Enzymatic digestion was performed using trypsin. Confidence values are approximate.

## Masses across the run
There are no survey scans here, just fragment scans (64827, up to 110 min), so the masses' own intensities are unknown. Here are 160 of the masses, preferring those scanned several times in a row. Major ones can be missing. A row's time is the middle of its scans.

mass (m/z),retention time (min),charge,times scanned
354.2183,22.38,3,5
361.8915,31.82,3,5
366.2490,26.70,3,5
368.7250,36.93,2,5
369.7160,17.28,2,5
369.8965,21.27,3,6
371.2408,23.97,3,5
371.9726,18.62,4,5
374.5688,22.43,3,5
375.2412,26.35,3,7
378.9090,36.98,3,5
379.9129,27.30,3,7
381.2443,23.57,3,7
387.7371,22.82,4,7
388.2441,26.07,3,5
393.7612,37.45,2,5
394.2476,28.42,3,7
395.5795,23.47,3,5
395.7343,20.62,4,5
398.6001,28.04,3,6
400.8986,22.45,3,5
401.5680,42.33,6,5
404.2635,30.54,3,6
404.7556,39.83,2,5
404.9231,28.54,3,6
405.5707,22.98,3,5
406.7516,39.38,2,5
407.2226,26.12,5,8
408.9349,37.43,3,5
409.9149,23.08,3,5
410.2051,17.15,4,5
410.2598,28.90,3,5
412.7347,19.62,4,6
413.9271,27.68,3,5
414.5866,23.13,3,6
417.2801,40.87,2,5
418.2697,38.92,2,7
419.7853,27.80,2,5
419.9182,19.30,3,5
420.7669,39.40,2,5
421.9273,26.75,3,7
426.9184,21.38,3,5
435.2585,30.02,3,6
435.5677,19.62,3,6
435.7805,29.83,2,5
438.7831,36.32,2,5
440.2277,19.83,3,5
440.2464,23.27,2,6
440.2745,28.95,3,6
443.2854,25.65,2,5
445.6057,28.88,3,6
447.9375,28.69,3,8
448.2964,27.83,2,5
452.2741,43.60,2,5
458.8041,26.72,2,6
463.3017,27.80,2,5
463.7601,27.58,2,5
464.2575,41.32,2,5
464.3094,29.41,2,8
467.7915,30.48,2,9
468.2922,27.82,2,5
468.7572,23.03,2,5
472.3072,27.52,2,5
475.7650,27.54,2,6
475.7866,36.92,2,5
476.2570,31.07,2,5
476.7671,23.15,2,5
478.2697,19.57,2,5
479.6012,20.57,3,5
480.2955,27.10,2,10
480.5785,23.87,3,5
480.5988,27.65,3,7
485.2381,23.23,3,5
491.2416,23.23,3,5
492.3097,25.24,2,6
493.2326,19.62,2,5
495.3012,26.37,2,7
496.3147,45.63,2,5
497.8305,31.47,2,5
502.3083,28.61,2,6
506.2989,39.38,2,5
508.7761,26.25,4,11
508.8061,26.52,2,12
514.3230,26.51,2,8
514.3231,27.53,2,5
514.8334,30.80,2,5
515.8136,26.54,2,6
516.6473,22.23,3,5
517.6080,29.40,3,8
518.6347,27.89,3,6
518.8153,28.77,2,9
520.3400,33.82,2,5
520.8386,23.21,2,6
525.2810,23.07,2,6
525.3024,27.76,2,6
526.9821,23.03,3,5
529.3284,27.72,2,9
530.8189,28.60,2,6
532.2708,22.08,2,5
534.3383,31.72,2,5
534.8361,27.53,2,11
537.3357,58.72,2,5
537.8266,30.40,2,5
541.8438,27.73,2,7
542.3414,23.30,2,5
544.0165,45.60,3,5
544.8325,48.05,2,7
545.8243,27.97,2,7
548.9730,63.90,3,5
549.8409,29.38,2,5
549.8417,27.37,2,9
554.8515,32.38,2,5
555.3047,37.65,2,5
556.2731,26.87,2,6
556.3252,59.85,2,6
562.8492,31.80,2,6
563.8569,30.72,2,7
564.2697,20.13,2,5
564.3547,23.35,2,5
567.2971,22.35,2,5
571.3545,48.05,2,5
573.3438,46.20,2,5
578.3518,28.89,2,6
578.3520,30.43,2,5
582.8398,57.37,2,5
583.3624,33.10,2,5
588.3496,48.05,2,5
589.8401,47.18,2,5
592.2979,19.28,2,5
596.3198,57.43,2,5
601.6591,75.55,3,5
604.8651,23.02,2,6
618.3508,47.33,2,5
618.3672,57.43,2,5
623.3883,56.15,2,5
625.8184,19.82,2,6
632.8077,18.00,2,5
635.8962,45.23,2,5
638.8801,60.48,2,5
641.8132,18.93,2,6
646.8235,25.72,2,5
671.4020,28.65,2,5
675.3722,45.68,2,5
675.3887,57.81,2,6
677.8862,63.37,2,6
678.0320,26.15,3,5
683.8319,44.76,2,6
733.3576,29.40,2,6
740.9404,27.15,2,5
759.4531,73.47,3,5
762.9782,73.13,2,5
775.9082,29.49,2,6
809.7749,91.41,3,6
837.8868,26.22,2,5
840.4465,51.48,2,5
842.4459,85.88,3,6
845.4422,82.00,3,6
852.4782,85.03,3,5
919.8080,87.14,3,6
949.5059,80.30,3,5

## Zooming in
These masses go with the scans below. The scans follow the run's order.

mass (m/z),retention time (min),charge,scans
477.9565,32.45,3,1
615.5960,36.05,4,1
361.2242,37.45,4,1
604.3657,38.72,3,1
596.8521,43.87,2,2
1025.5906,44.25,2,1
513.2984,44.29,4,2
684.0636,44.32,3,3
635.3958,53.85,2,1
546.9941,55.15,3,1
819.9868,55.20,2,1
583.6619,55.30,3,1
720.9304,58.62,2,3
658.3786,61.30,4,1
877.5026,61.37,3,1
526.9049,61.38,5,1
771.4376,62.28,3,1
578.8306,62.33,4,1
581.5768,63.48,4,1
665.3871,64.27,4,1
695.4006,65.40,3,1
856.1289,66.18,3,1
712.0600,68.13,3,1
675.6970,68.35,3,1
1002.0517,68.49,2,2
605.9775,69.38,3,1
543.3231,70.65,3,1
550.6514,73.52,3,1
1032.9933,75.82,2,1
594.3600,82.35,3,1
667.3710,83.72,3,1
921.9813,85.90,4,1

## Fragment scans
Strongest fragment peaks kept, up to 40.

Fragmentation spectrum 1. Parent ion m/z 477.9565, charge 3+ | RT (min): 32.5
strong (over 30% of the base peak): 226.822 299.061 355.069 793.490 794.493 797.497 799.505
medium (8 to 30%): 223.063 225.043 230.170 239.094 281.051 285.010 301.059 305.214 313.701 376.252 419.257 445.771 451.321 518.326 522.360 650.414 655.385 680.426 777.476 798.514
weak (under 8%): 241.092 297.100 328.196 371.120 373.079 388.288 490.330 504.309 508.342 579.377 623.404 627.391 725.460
Possible identities:
* (tmtpro)-NVHPGTAK(tmtpro) (99%)
Assigned peaks:
m/z 305.214: tag ion
m/z 328.196: b3^2
m/z 419.257: b1
m/z 451.321: y1
m/z 490.330: a2
m/z 518.326: b2
m/z 522.360: y2
m/z 623.404: y3
m/z 627.391: a3
m/z 655.385: b3
m/z 680.426: y4
m/z 777.476: y5

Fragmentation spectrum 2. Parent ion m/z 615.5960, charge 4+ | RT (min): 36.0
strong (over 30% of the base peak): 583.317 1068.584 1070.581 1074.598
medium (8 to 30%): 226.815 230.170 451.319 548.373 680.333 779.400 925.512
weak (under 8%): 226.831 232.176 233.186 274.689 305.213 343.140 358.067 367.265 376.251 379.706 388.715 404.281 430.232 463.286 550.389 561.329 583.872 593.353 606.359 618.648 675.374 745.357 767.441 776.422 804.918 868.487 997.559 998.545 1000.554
Possible identities:
* (tmtpro)-AAGGNTTSGSK(tmtpro)GQN(deam)APK(tmtpro) (55%)
* (tmtpro)-AAGGNTTSGSK(tmtpro)GQ(deam)NAPK(tmtpro) (15%)
Assigned peaks, assuming the first:
m/z 274.689: y2^2
m/z 305.213: tag ion
m/z 376.251: b1
m/z 451.319: y1
m/z 548.373: y2
m/z 561.329: b4
m/z 675.374: b5
m/z 776.422: b6

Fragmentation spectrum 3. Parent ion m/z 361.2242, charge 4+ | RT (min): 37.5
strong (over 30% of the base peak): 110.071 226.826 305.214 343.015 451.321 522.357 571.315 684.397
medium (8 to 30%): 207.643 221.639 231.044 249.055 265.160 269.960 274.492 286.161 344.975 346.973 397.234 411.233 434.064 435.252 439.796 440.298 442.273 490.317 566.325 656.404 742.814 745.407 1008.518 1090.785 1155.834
Possible identities:
* (tmtpro)-HELHVAK(tmtpro) (99%)
Assigned peaks:
m/z 110.071: immonium H
m/z 221.639: b1^2
m/z 274.492: b4^3
m/z 286.161: b2^2
m/z 305.214: tag ion
m/z 411.233: b4^2
m/z 442.273: b1
m/z 451.321: y1
m/z 522.357: y2
m/z 571.315: b2
m/z 656.404: a3
m/z 684.397: b3

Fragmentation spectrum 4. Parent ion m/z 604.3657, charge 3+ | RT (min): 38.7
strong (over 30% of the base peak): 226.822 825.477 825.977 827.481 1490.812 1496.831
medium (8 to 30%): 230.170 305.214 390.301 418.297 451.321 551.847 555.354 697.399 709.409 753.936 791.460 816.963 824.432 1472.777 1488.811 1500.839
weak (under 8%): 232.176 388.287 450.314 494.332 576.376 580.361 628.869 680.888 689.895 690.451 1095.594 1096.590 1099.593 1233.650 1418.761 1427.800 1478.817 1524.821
Possible identities:
* (tmtpro)-LHK(tmtpro)DEEK(tmtpro) (99%)
Assigned peaks:
m/z 305.214: tag ion
m/z 390.301: a1
m/z 418.297: b1
m/z 451.321: y1
m/z 494.332: b3^2
m/z 551.847: b4^2
m/z 555.354: b2
m/z 580.361: y2
m/z 628.869: y5^2
m/z 680.888: b6^2
m/z 697.399: y6^2
m/z 709.409: y3
m/z 824.432: y4

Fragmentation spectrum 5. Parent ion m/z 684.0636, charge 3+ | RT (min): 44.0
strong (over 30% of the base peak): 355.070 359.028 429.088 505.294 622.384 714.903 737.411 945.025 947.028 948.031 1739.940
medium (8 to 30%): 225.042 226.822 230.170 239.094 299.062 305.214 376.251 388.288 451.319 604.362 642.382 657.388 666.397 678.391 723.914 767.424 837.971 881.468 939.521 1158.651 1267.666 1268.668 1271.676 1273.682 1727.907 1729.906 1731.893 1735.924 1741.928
Possible identities:
* (tmtpro)-AEVYNK(tmtpro)DGNK(tmtpro) (99%)
Assigned peaks:
m/z 305.214: tag ion
m/z 376.251: b1
m/z 451.319: y1
m/z 505.294: b2
m/z 604.362: b3
m/z 622.384: y3
m/z 642.382: y6^2
m/z 657.388: b6^2
m/z 678.391: prec-NH3^3
m/z 714.903: b7^2
m/z 723.914: y7^2
m/z 737.411: y4
m/z 767.424: b4
m/z 837.971: y9^2
m/z 881.468: b5

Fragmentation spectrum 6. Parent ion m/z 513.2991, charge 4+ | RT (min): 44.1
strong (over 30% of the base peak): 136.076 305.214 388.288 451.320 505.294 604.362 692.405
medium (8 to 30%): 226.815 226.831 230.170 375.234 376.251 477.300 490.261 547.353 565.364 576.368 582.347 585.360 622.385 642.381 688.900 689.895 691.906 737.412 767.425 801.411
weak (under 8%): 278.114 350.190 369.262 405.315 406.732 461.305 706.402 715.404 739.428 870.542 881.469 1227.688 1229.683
The same neutral mass as scan 5, in a different charge state and at about the same time. The peaks in common include scan 5's b2, b3, b4, b5, y1, y3, y4 and y6^2.
Possible identities:
* (tmtpro)-AEVYNK(tmtpro)DGNK(tmtpro) (99%)
Assigned peaks:
m/z 136.076: immonium Y
m/z 278.114: int YN
m/z 305.214: tag ion
m/z 376.251: b1
m/z 451.320: y1
m/z 477.300: a2
m/z 505.294: b2
m/z 547.353: y2-H2O
m/z 565.364: y2
m/z 576.368: a3
m/z 585.360: y5^2
m/z 604.362: b3
m/z 622.385: y3
m/z 642.381: y6^2
m/z 715.404: y7-NH3^2
m/z 737.412: y4
m/z 739.428: a4
m/z 767.425: b4
m/z 881.469: b5

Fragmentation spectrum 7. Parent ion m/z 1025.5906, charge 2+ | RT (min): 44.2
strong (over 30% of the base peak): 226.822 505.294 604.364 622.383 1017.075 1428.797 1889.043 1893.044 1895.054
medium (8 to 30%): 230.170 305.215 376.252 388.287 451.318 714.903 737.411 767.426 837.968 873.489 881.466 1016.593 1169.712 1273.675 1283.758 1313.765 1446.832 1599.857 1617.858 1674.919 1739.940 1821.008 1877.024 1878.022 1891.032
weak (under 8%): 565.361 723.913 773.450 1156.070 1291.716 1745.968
Same neutral mass as scan 6, in a different charge state and at about the same time. Recurring here: that scan's b2, b3, b4, b5, y1, y2, y3 and y4.
Possible identities:
* (tmtpro)-AEVYNK(tmtpro)DGNK(tmtpro) (99%)
Assigned peaks:
m/z 305.215: tag ion
m/z 376.252: b1
m/z 451.318: y1
m/z 505.294: b2
m/z 565.361: y2
m/z 604.364: b3
m/z 622.383: y3
m/z 714.903: b7^2
m/z 723.913: y7^2
m/z 737.411: y4
m/z 767.426: b4
m/z 773.450: y8^2
m/z 837.968: y9^2
m/z 881.466: b5
m/z 1016.593: prec-H2O^2
m/z 1017.075: prec-NH3^2
m/z 1169.712: y5
m/z 1283.758: y6
m/z 1313.765: b6
m/z 1428.797: b7
m/z 1446.832: y7
m/z 1599.857: b9
m/z 1674.919: y9

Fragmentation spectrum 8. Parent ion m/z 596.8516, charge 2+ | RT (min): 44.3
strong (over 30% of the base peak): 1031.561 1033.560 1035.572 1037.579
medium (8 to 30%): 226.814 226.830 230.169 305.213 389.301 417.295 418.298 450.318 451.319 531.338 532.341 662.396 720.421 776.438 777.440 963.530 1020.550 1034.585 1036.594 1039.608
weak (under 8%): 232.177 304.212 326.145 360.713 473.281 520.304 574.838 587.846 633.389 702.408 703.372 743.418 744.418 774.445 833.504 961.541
Possible identities:
* (tmtpro)-NTLSLQGR (90%)
Assigned peaks:
m/z 305.213: tag ion
m/z 473.281: y4
m/z 520.304: b2
m/z 587.846: prec-H2O^2
m/z 633.389: b3
m/z 702.408: b4-H2O
m/z 720.421: b4
m/z 774.445: y7
m/z 833.504: b5

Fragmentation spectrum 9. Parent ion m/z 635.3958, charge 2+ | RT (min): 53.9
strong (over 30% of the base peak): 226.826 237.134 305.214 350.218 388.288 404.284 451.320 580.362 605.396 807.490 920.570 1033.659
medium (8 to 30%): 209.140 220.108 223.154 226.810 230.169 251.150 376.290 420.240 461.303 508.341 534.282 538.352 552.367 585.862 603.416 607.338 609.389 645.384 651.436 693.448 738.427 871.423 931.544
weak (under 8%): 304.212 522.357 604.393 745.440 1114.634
Possible identities:
* VHIINLEK(tmtpro) (99%)
Assigned peaks:
m/z 209.140: a2
m/z 223.154: int HI-CO
m/z 237.134: b2
m/z 251.150: int HI
m/z 305.214: tag ion
m/z 350.218: b3
m/z 451.320: y1
m/z 580.362: y2
m/z 585.862: y7^2
m/z 693.448: y3
m/z 807.490: y4
m/z 920.570: y5
m/z 1033.659: y6

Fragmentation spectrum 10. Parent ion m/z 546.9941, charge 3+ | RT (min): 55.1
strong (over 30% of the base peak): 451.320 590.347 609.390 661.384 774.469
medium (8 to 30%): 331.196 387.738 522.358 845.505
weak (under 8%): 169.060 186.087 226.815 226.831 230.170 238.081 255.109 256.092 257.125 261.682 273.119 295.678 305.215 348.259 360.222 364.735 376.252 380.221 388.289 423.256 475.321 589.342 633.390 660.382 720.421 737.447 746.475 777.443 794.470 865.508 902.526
Possible identities:
* (tmtpro)-AVDALAGQSAK(tmtpro) (99%)
Assigned peaks:
m/z 186.087: int GQ
m/z 255.109: int GQS-H2O
m/z 257.125: int AGQ
m/z 261.682: y2^2
m/z 273.119: int GQS
m/z 305.215: tag ion
m/z 348.259: a1
m/z 360.222: y4-H2O^2
m/z 376.252: b1
m/z 451.320: y1
m/z 475.321: b2
m/z 522.358: y2
m/z 590.347: b3
m/z 609.390: y3
m/z 633.390: a4
m/z 661.384: b4
m/z 720.421: y4-NH3
m/z 737.447: y4
m/z 746.475: a5
m/z 774.469: b5
m/z 777.443: y5-NH3
m/z 794.470: y5
m/z 845.505: b6
m/z 865.508: y6
m/z 902.526: b7

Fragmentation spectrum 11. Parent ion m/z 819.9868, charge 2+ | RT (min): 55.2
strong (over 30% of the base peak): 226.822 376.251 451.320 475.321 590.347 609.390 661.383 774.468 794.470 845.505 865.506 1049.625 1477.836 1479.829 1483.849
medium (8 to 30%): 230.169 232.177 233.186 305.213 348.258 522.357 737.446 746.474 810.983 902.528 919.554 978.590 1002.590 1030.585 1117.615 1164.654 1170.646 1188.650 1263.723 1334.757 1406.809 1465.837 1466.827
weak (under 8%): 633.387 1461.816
The same neutral mass as scan 10, at another charge and at about the same time. Recurring here: scan 10's b6, b7, y1, y2, y3, y4, y5 and y6.
Possible identities:
* (tmtpro)-AVDALAGQSAK(tmtpro) (99%)
Assigned peaks:
m/z 305.213: tag ion
m/z 348.258: a1
m/z 376.251: b1
m/z 451.320: y1
m/z 475.321: b2
m/z 522.357: y2
m/z 590.347: b3
m/z 609.390: y3
m/z 633.387: a4
m/z 661.383: b4
m/z 737.446: y4
m/z 746.474: a5
m/z 774.468: b5
m/z 794.470: y5
m/z 810.983: prec-H2O^2
m/z 845.505: b6
m/z 865.506: y6
m/z 902.528: b7
m/z 978.590: y7
m/z 1002.590: a8
m/z 1030.585: b8
m/z 1049.625: y8
m/z 1117.615: b9
m/z 1164.654: y9
m/z 1170.646: b10-H2O
m/z 1188.650: b10
m/z 1263.723: y10

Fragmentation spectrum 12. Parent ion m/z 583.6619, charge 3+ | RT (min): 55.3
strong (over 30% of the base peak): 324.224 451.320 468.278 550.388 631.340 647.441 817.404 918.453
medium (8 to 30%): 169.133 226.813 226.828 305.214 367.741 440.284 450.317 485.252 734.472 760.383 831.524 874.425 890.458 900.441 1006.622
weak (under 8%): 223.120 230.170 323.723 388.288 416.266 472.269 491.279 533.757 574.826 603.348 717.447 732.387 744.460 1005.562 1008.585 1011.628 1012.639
Possible identities:
* (tmtpro)-YYQ(deam)GTPSPVK(tmtpro) (99%)
Assigned peaks:
m/z 305.214: tag ion
m/z 324.224: y3^2
m/z 367.741: y4^2
m/z 416.266: y5^2
m/z 440.284: a1
m/z 451.320: y1
m/z 468.278: b1
m/z 550.388: y2
m/z 603.348: a2
m/z 631.340: b2
m/z 647.441: y3
m/z 717.447: y4-NH3
m/z 732.387: a3
m/z 734.472: y4
m/z 760.383: b3
m/z 817.404: b4
m/z 831.524: y5
m/z 890.458: a5
m/z 900.441: b5-H2O
m/z 918.453: b5

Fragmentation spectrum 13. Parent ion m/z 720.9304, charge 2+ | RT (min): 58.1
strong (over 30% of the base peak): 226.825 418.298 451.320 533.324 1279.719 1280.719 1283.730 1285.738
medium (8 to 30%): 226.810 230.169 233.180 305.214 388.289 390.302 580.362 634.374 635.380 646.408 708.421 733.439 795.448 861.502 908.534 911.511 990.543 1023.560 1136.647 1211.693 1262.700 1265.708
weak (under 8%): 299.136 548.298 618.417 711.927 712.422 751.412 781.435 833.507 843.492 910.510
Possible identities:
* (tmtpro)-LDLSQEK(tmtpro) (99%)
Assigned peaks:
m/z 305.214: tag ion
m/z 390.302: a1
m/z 418.298: b1
m/z 451.320: y1
m/z 533.324: b2
m/z 580.362: y2
m/z 618.417: a3
m/z 646.408: b3
m/z 708.421: y3
m/z 711.927: prec-H2O^2
m/z 712.422: prec-NH3^2
m/z 733.439: b4
m/z 795.448: y4
m/z 833.507: a5
m/z 843.492: b5-H2O
m/z 861.502: b5
m/z 908.534: y5
m/z 990.543: b6
m/z 1023.560: y6

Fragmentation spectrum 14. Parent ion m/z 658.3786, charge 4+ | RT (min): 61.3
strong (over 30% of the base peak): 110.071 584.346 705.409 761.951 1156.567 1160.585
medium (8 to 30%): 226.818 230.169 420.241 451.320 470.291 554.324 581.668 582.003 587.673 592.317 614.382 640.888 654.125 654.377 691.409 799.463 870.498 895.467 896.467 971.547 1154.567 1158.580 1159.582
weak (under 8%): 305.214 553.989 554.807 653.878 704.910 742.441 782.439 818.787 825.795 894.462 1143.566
Possible identities:
* (tmtpro)-SK(tmtpro)DIDIELHTAGQYK(tmtpro) (99%)
Assigned peaks:
m/z 110.071: immonium H
m/z 305.214: tag ion
m/z 451.320: y1
m/z 470.291: b3^2
m/z 553.989: b9^3
m/z 554.324: b9^3 13C
m/z 554.807: y7^2
m/z 584.346: b5^2
m/z 587.673: b10^3
m/z 614.382: y2
m/z 640.888: b6^2
m/z 653.878: prec-H2O^4
m/z 654.125: prec-NH3^4
m/z 654.377: prec-NH3^4 13C
m/z 705.409: b7^2
m/z 742.441: y3
m/z 761.951: b8^2
m/z 782.439: y4-NH3
m/z 799.463: y4
m/z 870.498: y5
m/z 895.467: y13-NH3^2
m/z 971.547: y6

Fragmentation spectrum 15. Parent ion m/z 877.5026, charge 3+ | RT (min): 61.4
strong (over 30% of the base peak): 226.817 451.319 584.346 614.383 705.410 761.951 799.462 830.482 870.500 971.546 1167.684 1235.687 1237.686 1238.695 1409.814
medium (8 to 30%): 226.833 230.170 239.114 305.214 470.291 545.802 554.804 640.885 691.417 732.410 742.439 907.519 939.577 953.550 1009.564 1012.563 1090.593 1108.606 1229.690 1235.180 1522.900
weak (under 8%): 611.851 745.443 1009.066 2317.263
Same neutral mass as scan 14, at another charge and at about the same time. Shared peaks include scan 14's b8^2, y1, y2, y3, y4, y5, y6 and y7^2.
Possible identities:
* (tmtpro)-SK(tmtpro)DIDIELHTAGQYK(tmtpro) (99%)
Assigned peaks:
m/z 239.114: int HT
m/z 305.214: tag ion
m/z 451.319: y1
m/z 470.291: b3^2
m/z 545.802: y7-H2O^2
m/z 554.804: y7^2
m/z 584.346: b5^2
m/z 614.383: y2
m/z 640.885: b6^2
m/z 705.410: b7^2
m/z 732.410: y10^2
m/z 742.439: y3
m/z 761.951: b8^2
m/z 799.462: y4
m/z 830.482: b9^2
m/z 870.500: y5
m/z 907.519: b11-H2O^2
m/z 939.577: b3
m/z 971.546: y6
m/z 1009.066: b13^2
m/z 1009.564: b13^2 13C
m/z 1090.593: b14^2
m/z 1108.606: y7
m/z 1167.684: b5
m/z 1409.814: b7
m/z 1522.900: b8

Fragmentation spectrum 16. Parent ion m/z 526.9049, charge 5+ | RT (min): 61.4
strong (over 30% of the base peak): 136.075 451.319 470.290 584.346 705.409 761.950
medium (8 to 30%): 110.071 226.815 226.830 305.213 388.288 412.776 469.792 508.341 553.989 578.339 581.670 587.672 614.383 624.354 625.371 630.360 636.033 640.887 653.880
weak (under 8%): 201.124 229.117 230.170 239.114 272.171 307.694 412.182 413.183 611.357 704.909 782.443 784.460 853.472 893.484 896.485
The same neutral mass as scan 15, in a different charge state and at about the same time. Recurring here: scan 15's b3^2, b5^2, b6^2, b7^2, b8^2, y1 and y2.
Possible identities:
* (tmtpro)-SK(tmtpro)DIDIELHTAGQYK(tmtpro) (99%)
Assigned peaks:
m/z 110.071: immonium H
m/z 136.075: immonium Y
m/z 201.124: int DI-CO
m/z 229.117: int DI
m/z 239.114: int HT
m/z 305.213: tag ion
m/z 307.694: y2^2
m/z 412.776: b2^2
m/z 451.319: y1
m/z 470.290: b3^2
m/z 553.989: b9^3
m/z 584.346: b5^2
m/z 587.672: b10^3
m/z 614.383: y2
m/z 630.360: b12^3
m/z 640.887: b6^2
m/z 705.409: b7^2
m/z 761.950: b8^2
m/z 782.443: y4-NH3
m/z 853.472: y5-NH3

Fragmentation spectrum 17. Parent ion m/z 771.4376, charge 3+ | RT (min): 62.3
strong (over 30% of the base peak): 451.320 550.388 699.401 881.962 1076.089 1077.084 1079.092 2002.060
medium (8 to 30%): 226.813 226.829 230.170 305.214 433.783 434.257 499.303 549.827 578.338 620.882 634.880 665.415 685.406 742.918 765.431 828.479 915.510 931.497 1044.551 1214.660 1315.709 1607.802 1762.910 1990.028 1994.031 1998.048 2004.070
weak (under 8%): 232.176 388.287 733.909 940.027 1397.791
Possible identities:
* (tmtpro)-EK(tmtpro)MTGLESYDVK(tmtpro) (99%)
Assigned peaks:
m/z 305.214: tag ion
m/z 433.783: b2^2
m/z 434.257: b1
m/z 451.320: y1
m/z 499.303: b3^2
m/z 549.827: b4^2
m/z 550.388: y2
m/z 578.338: b5^2
m/z 634.880: b6^2
m/z 665.415: y3
m/z 699.401: b7^2
m/z 733.909: b8-H2O^2
m/z 742.918: b8^2
m/z 765.431: prec-H2O^3
m/z 828.479: y4
m/z 881.962: b10^2
m/z 915.510: y5
m/z 931.497: b11^2
m/z 940.027: y11^2
m/z 1044.551: y6
m/z 1214.660: y8
m/z 1315.709: y9
m/z 1397.791: b7
m/z 1762.910: b10

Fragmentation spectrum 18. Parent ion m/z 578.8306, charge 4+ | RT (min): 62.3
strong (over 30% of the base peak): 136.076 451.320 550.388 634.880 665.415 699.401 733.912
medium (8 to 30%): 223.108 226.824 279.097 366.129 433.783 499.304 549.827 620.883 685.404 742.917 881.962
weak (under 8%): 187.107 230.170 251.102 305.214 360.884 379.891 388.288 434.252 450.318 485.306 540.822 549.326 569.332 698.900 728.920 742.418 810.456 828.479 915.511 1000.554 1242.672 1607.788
Same neutral mass as scan 17, at another charge and at about the same time. Recurring here: that scan's b7^2, b8^2, b10^2, y1, y2, y3, y4 and y5.
Possible identities:
* (tmtpro)-EK(tmtpro)MTGLESYDVK(tmtpro) (99%)
Assigned peaks:
m/z 136.076: immonium Y
m/z 223.108: int SY-CO
m/z 251.102: int SY
m/z 279.097: int YD
m/z 305.214: tag ion
m/z 366.129: int SYD
m/z 433.783: b2^2
m/z 434.252: b1
m/z 451.320: y1
m/z 499.304: b3^2
m/z 540.822: b4-H2O^2
m/z 549.827: b4^2
m/z 550.388: y2
m/z 569.332: b5-H2O^2
m/z 634.880: b6^2
m/z 665.415: y3
m/z 699.401: b7^2
m/z 733.912: b8-H2O^2
m/z 742.917: b8^2
m/z 828.479: y4
m/z 881.962: b10^2
m/z 915.511: y5

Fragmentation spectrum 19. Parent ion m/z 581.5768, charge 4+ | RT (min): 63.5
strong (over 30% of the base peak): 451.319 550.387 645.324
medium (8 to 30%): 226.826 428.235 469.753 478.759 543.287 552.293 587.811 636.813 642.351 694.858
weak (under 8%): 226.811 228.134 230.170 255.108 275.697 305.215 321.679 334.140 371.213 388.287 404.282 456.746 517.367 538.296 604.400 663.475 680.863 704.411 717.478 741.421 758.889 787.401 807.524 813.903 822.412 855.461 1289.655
Possible identities:
* (tmtpro)-AEHVNTFADVQGSIVK(tmtpro) (99%)
Assigned peaks:
m/z 228.134: int VQ
m/z 275.697: y2^2
m/z 305.215: tag ion
m/z 321.679: b3^2
m/z 334.140: int FAD
m/z 371.213: b4^2
m/z 428.235: b5^2
m/z 451.319: y1
m/z 469.753: b6-H2O^2
m/z 478.759: b6^2
m/z 543.287: b7-H2O^2
m/z 550.387: y2
m/z 552.293: b7^2
m/z 587.811: b8^2
m/z 636.813: b9-NH3^2
m/z 642.351: b3
m/z 645.324: b9^2
m/z 663.475: y3
m/z 694.858: b10^2
m/z 741.421: b4
m/z 758.889: b11^2
m/z 787.401: b12^2
m/z 807.524: y5
m/z 855.461: b5

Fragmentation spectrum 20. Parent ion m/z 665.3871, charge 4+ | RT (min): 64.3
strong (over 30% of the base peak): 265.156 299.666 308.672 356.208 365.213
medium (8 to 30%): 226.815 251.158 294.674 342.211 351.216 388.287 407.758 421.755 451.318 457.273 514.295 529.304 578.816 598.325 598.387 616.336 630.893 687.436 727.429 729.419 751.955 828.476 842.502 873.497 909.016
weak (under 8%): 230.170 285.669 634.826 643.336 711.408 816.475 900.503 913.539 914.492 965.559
Possible identities:
* (tmtpro)-SHSLIANEELK(tmtpro)TEFK(tmtpro) (99%)
Assigned peaks:
m/z 265.156: b2^2
m/z 299.666: b3-H2O^2
m/z 308.672: b3^2
m/z 356.208: b4-H2O^2
m/z 365.213: b4^2
m/z 421.755: b5^2
m/z 451.318: y1
m/z 457.273: b6^2
m/z 514.295: b7^2
m/z 529.304: b2
m/z 578.816: b8^2
m/z 598.325: b3-H2O
m/z 598.387: y2
m/z 616.336: b3
m/z 630.893: y5^2
m/z 634.826: b9-NH3^2
m/z 643.336: b9^2
m/z 687.436: y6^2
m/z 711.408: b4-H2O
m/z 727.429: y3
m/z 729.419: b4
m/z 751.955: y7^2
m/z 816.475: y8^2
m/z 828.476: y4
m/z 842.502: b5
m/z 873.497: y9^2
m/z 900.503: y10-NH3^2
m/z 909.016: y10^2
m/z 913.539: b6
m/z 965.559: y11^2

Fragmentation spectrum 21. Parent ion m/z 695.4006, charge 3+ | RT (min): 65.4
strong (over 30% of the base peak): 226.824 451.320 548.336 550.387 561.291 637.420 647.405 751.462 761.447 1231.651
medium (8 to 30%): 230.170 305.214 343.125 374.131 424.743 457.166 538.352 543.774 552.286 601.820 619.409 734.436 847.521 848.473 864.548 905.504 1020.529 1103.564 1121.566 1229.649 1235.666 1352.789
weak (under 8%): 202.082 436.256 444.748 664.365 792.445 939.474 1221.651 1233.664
Possible identities:
* (tmtpro)-SGVVNSGDTVLNSVK(tmtpro) (99%)
Assigned peaks:
m/z 202.082: int NS
m/z 305.214: tag ion
m/z 374.131: int NSGD
m/z 451.320: y1
m/z 548.336: b3
m/z 550.387: y2
m/z 619.409: y3-H2O
m/z 637.420: y3
m/z 647.405: b4
m/z 734.436: y4-NH3
m/z 751.462: y4
m/z 761.447: b5
m/z 847.521: y5-NH3
m/z 848.473: b6
m/z 864.548: y5
m/z 905.504: b7
m/z 1020.529: b8
m/z 1103.564: b9-H2O
m/z 1121.566: b9

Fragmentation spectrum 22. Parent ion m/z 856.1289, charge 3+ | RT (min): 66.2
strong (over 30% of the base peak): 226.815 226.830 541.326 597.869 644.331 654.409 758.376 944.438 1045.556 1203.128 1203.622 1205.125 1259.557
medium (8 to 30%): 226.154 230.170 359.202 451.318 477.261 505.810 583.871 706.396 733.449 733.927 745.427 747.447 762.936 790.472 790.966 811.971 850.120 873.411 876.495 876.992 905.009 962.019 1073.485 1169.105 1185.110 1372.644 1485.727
Possible identities:
* (tmtpro)-GDK(tmtpro)TALLWEADNPSTPSR (99%)
Assigned peaks:
m/z 359.202: y3
m/z 477.261: b2
m/z 505.810: b4^2
m/z 541.326: b5^2
m/z 597.869: b6^2
m/z 644.331: y6
m/z 654.409: b7^2
m/z 747.447: b8^2
m/z 758.376: y7
m/z 811.971: b9^2
m/z 850.120: prec-H2O^3
m/z 873.411: y8
m/z 905.009: b11^2
m/z 944.438: y9
m/z 962.019: b12^2
m/z 1045.556: y16^2
m/z 1073.485: y10
m/z 1259.557: y11
m/z 1372.644: y12
m/z 1485.727: y13

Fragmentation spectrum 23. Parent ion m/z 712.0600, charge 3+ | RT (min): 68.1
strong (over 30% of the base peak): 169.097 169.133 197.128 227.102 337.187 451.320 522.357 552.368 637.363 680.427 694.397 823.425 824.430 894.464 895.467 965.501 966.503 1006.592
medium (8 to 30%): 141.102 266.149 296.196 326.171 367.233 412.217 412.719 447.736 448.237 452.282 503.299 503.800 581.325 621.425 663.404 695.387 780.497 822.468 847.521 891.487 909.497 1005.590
Possible identities:
* (tmtpro)-EFLQSYQSPEVAK(tmtpro) (99%)
Assigned peaks:
m/z 451.320: y1
m/z 522.357: y2
m/z 581.325: b2
m/z 621.425: y3
m/z 822.468: b4
m/z 847.521: y5
m/z 891.487: b5-H2O
m/z 909.497: b5
Likely interfering peptide: (tmtpro)-FGQGEAAPVVAPAPAPAPEVQTK(tmtpro) (4+), giving y2 552.368, b3 637.363, y3 680.427, b5 823.425, b6 894.464, b7 965.501, y6 1005.590

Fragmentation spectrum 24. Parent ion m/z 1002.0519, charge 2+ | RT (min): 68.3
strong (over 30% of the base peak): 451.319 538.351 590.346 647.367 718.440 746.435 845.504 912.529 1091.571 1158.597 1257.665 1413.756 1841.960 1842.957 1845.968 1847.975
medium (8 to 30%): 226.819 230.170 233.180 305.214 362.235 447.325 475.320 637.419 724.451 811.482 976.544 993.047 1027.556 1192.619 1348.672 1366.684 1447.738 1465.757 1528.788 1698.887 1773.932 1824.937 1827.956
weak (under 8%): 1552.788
Possible identities:
* (tmtpro)-GLDGVVMDTSSVSK(tmtpro) (99%)
Assigned peaks:
m/z 305.214: tag ion
m/z 362.235: b1
m/z 447.325: a2
m/z 451.319: y1
m/z 475.320: b2
m/z 538.351: y2
m/z 590.346: b3
m/z 637.419: y3
m/z 647.367: b4
m/z 718.440: a5
m/z 724.451: y4
m/z 746.435: b5
m/z 811.482: y5
m/z 845.504: b6
m/z 912.529: y6
m/z 976.544: b7
m/z 993.047: prec-H2O^2
m/z 1027.556: y7
m/z 1091.571: b8
m/z 1158.597: y8
m/z 1192.619: b9
m/z 1257.665: y9
m/z 1348.672: b11-H2O
m/z 1366.684: b11
m/z 1413.756: y11
m/z 1447.738: b12-H2O
m/z 1465.757: b12
m/z 1528.788: y12
m/z 1552.788: b13

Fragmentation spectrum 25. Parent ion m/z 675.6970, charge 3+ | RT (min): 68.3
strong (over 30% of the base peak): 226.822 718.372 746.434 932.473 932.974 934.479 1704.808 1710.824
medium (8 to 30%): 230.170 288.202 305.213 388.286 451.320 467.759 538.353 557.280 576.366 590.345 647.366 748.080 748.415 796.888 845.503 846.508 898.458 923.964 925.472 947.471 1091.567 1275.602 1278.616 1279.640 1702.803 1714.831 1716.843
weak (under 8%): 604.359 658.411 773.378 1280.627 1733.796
Possible identities: no confident match

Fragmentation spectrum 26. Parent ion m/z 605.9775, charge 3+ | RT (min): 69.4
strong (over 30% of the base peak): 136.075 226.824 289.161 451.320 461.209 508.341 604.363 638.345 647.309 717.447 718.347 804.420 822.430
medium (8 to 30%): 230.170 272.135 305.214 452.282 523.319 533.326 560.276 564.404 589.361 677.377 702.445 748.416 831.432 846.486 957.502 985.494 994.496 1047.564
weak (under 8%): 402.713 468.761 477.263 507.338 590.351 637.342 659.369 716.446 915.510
Possible identities:
* (tmtpro)-FADPSYLASVGDNR (99%)
Assigned peaks:
m/z 136.075: immonium Y
m/z 272.135: y2-NH3
m/z 289.161: y2
m/z 305.214: tag ion
m/z 452.282: b1
m/z 461.209: y4
m/z 523.319: b2
m/z 560.276: y5
m/z 638.345: b3
m/z 647.309: y6
m/z 718.347: y7
m/z 804.420: b5-H2O
m/z 822.430: b5
m/z 831.432: y8
m/z 957.502: a6
m/z 985.494: b6
m/z 994.496: y9

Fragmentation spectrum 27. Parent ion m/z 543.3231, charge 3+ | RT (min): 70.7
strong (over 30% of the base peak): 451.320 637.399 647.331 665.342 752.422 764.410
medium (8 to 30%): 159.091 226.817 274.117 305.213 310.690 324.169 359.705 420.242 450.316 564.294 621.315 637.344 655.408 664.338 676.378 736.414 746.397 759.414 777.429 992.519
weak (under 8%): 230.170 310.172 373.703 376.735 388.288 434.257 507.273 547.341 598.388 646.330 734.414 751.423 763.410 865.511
Possible identities:
* (tmtpro)-ELETVPGFK(tmtpro) (99%)
Assigned peaks:
m/z 305.213: tag ion
m/z 376.735: y4^2
m/z 434.257: b1
m/z 451.320: y1
m/z 547.341: b2
m/z 598.388: y2
m/z 655.408: y3
m/z 676.378: b3
m/z 759.414: b4-H2O
m/z 777.429: b4
Likely interfering peptide: (tmtpro)-DSGTVLDWK(tmtpro) (3+), giving b2 507.273, b3 564.294, y2 637.399, b4 665.342, y3 752.422, b5 764.410, y4 865.511, b7 992.519

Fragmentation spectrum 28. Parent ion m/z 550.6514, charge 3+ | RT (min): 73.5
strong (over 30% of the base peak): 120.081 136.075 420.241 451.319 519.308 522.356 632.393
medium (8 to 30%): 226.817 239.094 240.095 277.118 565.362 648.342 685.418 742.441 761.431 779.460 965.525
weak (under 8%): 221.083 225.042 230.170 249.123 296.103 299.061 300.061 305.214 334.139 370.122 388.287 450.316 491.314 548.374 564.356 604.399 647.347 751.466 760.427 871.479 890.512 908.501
Possible identities:
* (tmtpro)-DVLFEGYAK(tmtpro) (99%)
Assigned peaks:
m/z 120.081: immonium F
m/z 136.075: immonium Y
m/z 249.123: int FE-CO
m/z 277.118: int FE
m/z 305.214: tag ion
m/z 334.139: int FEG
m/z 420.241: b1
m/z 451.319: y1
m/z 491.314: a2
m/z 519.308: b2
m/z 522.356: y2
m/z 604.399: a3
m/z 632.393: b3
m/z 685.418: y3
m/z 742.441: y4
m/z 751.466: a4
m/z 779.460: b4
m/z 871.479: y5
m/z 908.501: b5
m/z 965.525: b6

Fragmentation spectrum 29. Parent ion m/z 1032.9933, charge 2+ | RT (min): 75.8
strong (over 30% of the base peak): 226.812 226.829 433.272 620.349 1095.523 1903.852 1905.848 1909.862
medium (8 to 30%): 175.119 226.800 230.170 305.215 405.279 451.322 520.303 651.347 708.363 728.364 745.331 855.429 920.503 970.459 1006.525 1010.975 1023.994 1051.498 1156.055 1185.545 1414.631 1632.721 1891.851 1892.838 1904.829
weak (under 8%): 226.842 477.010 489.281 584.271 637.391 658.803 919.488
Possible identities:
* (tmtpro)-QSMGFDTNMEGGFLAR (99%)
Assigned peaks:
m/z 175.119: y1
m/z 305.215: tag ion
m/z 405.279: a1
m/z 433.272: b1
m/z 489.281: y4-NH3
m/z 520.303: b2
m/z 620.349: y6
m/z 651.347: b3
m/z 708.363: b4
m/z 855.429: b5
m/z 970.459: b6
m/z 1023.994: prec-H2O^2
m/z 1095.523: y10
m/z 1185.545: b8
m/z 1414.631: y13
m/z 1632.721: y15

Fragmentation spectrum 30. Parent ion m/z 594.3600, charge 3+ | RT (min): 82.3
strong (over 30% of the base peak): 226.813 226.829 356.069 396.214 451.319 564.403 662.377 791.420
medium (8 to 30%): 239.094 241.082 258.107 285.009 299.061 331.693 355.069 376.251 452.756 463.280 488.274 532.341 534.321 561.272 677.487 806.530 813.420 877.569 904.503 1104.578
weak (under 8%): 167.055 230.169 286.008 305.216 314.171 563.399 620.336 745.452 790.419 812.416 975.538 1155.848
Possible identities:
* (tmtpro)-ASAQELAEILK(tmtpro) (99%)
Assigned peaks:
m/z 258.107: int QE
m/z 305.216: tag ion
m/z 314.171: int ELA
m/z 376.251: b1
m/z 451.319: y1
m/z 463.280: b2
m/z 534.321: b3
m/z 564.403: y2
m/z 662.377: b4
m/z 677.487: y3
m/z 791.420: b5
m/z 806.530: y4
m/z 877.569: y5
m/z 904.503: b6
m/z 975.538: b7
m/z 1104.578: b8

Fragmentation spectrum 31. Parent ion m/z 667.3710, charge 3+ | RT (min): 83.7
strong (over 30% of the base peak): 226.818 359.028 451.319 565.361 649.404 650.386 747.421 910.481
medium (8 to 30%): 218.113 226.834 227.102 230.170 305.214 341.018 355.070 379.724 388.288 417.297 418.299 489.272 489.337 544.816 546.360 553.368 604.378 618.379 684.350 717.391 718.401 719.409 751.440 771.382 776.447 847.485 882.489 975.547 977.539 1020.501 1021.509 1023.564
Possible identities:
* (tmtpro)-ALEEYLPEWNK(tmtpro) (98%)
Assigned peaks:
m/z 305.214: tag ion
m/z 451.319: y1
m/z 489.272: y5^2
m/z 489.337: b2
m/z 565.361: y2
m/z 618.379: b3
m/z 747.421: b4
m/z 751.440: y3
m/z 882.489: a5
m/z 910.481: b5
m/z 977.539: y5
m/z 1023.564: b6

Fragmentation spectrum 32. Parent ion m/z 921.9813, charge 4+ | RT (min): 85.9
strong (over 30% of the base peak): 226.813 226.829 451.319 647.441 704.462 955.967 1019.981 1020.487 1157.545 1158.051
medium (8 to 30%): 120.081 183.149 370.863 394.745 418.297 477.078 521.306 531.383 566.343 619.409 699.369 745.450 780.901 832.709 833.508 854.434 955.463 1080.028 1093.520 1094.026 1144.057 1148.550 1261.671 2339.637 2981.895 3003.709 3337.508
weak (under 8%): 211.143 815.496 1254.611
Possible identities:
* (tmtpro)-LIQEQADASHYFSDEFQPLLNTEGPVK(tmtpro) (99%)
Assigned peaks:
m/z 120.081: immonium F
m/z 418.297: b1
m/z 451.319: y1
m/z 531.383: b2
m/z 647.441: y3
m/z 699.369: b10^2
m/z 704.462: y4
m/z 780.901: b11^2
m/z 815.496: y5-H2O
m/z 833.508: y5
m/z 854.434: b12^2
m/z 955.463: b14^2
m/z 955.967: b14^2 13C
m/z 1019.981: b15^2
m/z 1020.487: b15^2 13C
m/z 1093.520: b16^2
m/z 1094.026: b16^2 13C
m/z 1148.550: b17-H2O^2
m/z 1157.545: b17^2
m/z 1158.051: b17^2 13C

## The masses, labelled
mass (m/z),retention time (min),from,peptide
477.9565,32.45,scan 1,(tmtpro)-NVHPGTAK(tmtpro)
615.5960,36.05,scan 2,(tmtpro)-AAGGNTTSGSK(tmtpro)GQN(deam)APK(tmtpro) (uncertain)
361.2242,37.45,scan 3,(tmtpro)-HELHVAK(tmtpro)
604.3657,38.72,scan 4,(tmtpro)-LHK(tmtpro)DEEK(tmtpro)
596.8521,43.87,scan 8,(tmtpro)-NTLSLQGR
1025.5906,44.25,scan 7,(tmtpro)-AEVYNK(tmtpro)DGNK(tmtpro)
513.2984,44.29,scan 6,(tmtpro)-AEVYNK(tmtpro)DGNK(tmtpro)
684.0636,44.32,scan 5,(tmtpro)-AEVYNK(tmtpro)DGNK(tmtpro)
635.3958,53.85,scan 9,VHIINLEK(tmtpro)
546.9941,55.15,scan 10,(tmtpro)-AVDALAGQSAK(tmtpro)
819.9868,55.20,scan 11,(tmtpro)-AVDALAGQSAK(tmtpro)
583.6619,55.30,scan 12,(tmtpro)-YYQ(deam)GTPSPVK(tmtpro)
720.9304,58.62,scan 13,(tmtpro)-LDLSQEK(tmtpro)
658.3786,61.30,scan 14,(tmtpro)-SK(tmtpro)DIDIELHTAGQYK(tmtpro)
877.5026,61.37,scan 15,(tmtpro)-SK(tmtpro)DIDIELHTAGQYK(tmtpro)
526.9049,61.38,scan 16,(tmtpro)-SK(tmtpro)DIDIELHTAGQYK(tmtpro)
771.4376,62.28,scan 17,(tmtpro)-EK(tmtpro)MTGLESYDVK(tmtpro)
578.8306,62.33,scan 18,(tmtpro)-EK(tmtpro)MTGLESYDVK(tmtpro)
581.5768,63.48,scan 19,(tmtpro)-AEHVNTFADVQGSIVK(tmtpro)
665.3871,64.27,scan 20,(tmtpro)-SHSLIANEELK(tmtpro)TEFK(tmtpro)
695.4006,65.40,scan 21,(tmtpro)-SGVVNSGDTVLNSVK(tmtpro)
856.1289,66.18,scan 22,(tmtpro)-GDK(tmtpro)TALLWEADNPSTPSR
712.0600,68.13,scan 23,(tmtpro)-EFLQSYQSPEVAK(tmtpro)
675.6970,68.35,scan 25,unassigned
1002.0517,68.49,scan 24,(tmtpro)-GLDGVVMDTSSVSK(tmtpro)
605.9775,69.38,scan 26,(tmtpro)-FADPSYLASVGDNR
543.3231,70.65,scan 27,(tmtpro)-ELETVPGFK(tmtpro)
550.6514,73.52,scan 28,(tmtpro)-DVLFEGYAK(tmtpro)
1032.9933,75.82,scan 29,(tmtpro)-QSMGFDTNMEGGFLAR
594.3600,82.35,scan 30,(tmtpro)-ASAQELAEILK(tmtpro)
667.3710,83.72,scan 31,(tmtpro)-ALEEYLPEWNK(tmtpro)
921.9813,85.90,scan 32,(tmtpro)-LIQEQADASHYFSDEFQPLLNTEGPVK(tmtpro)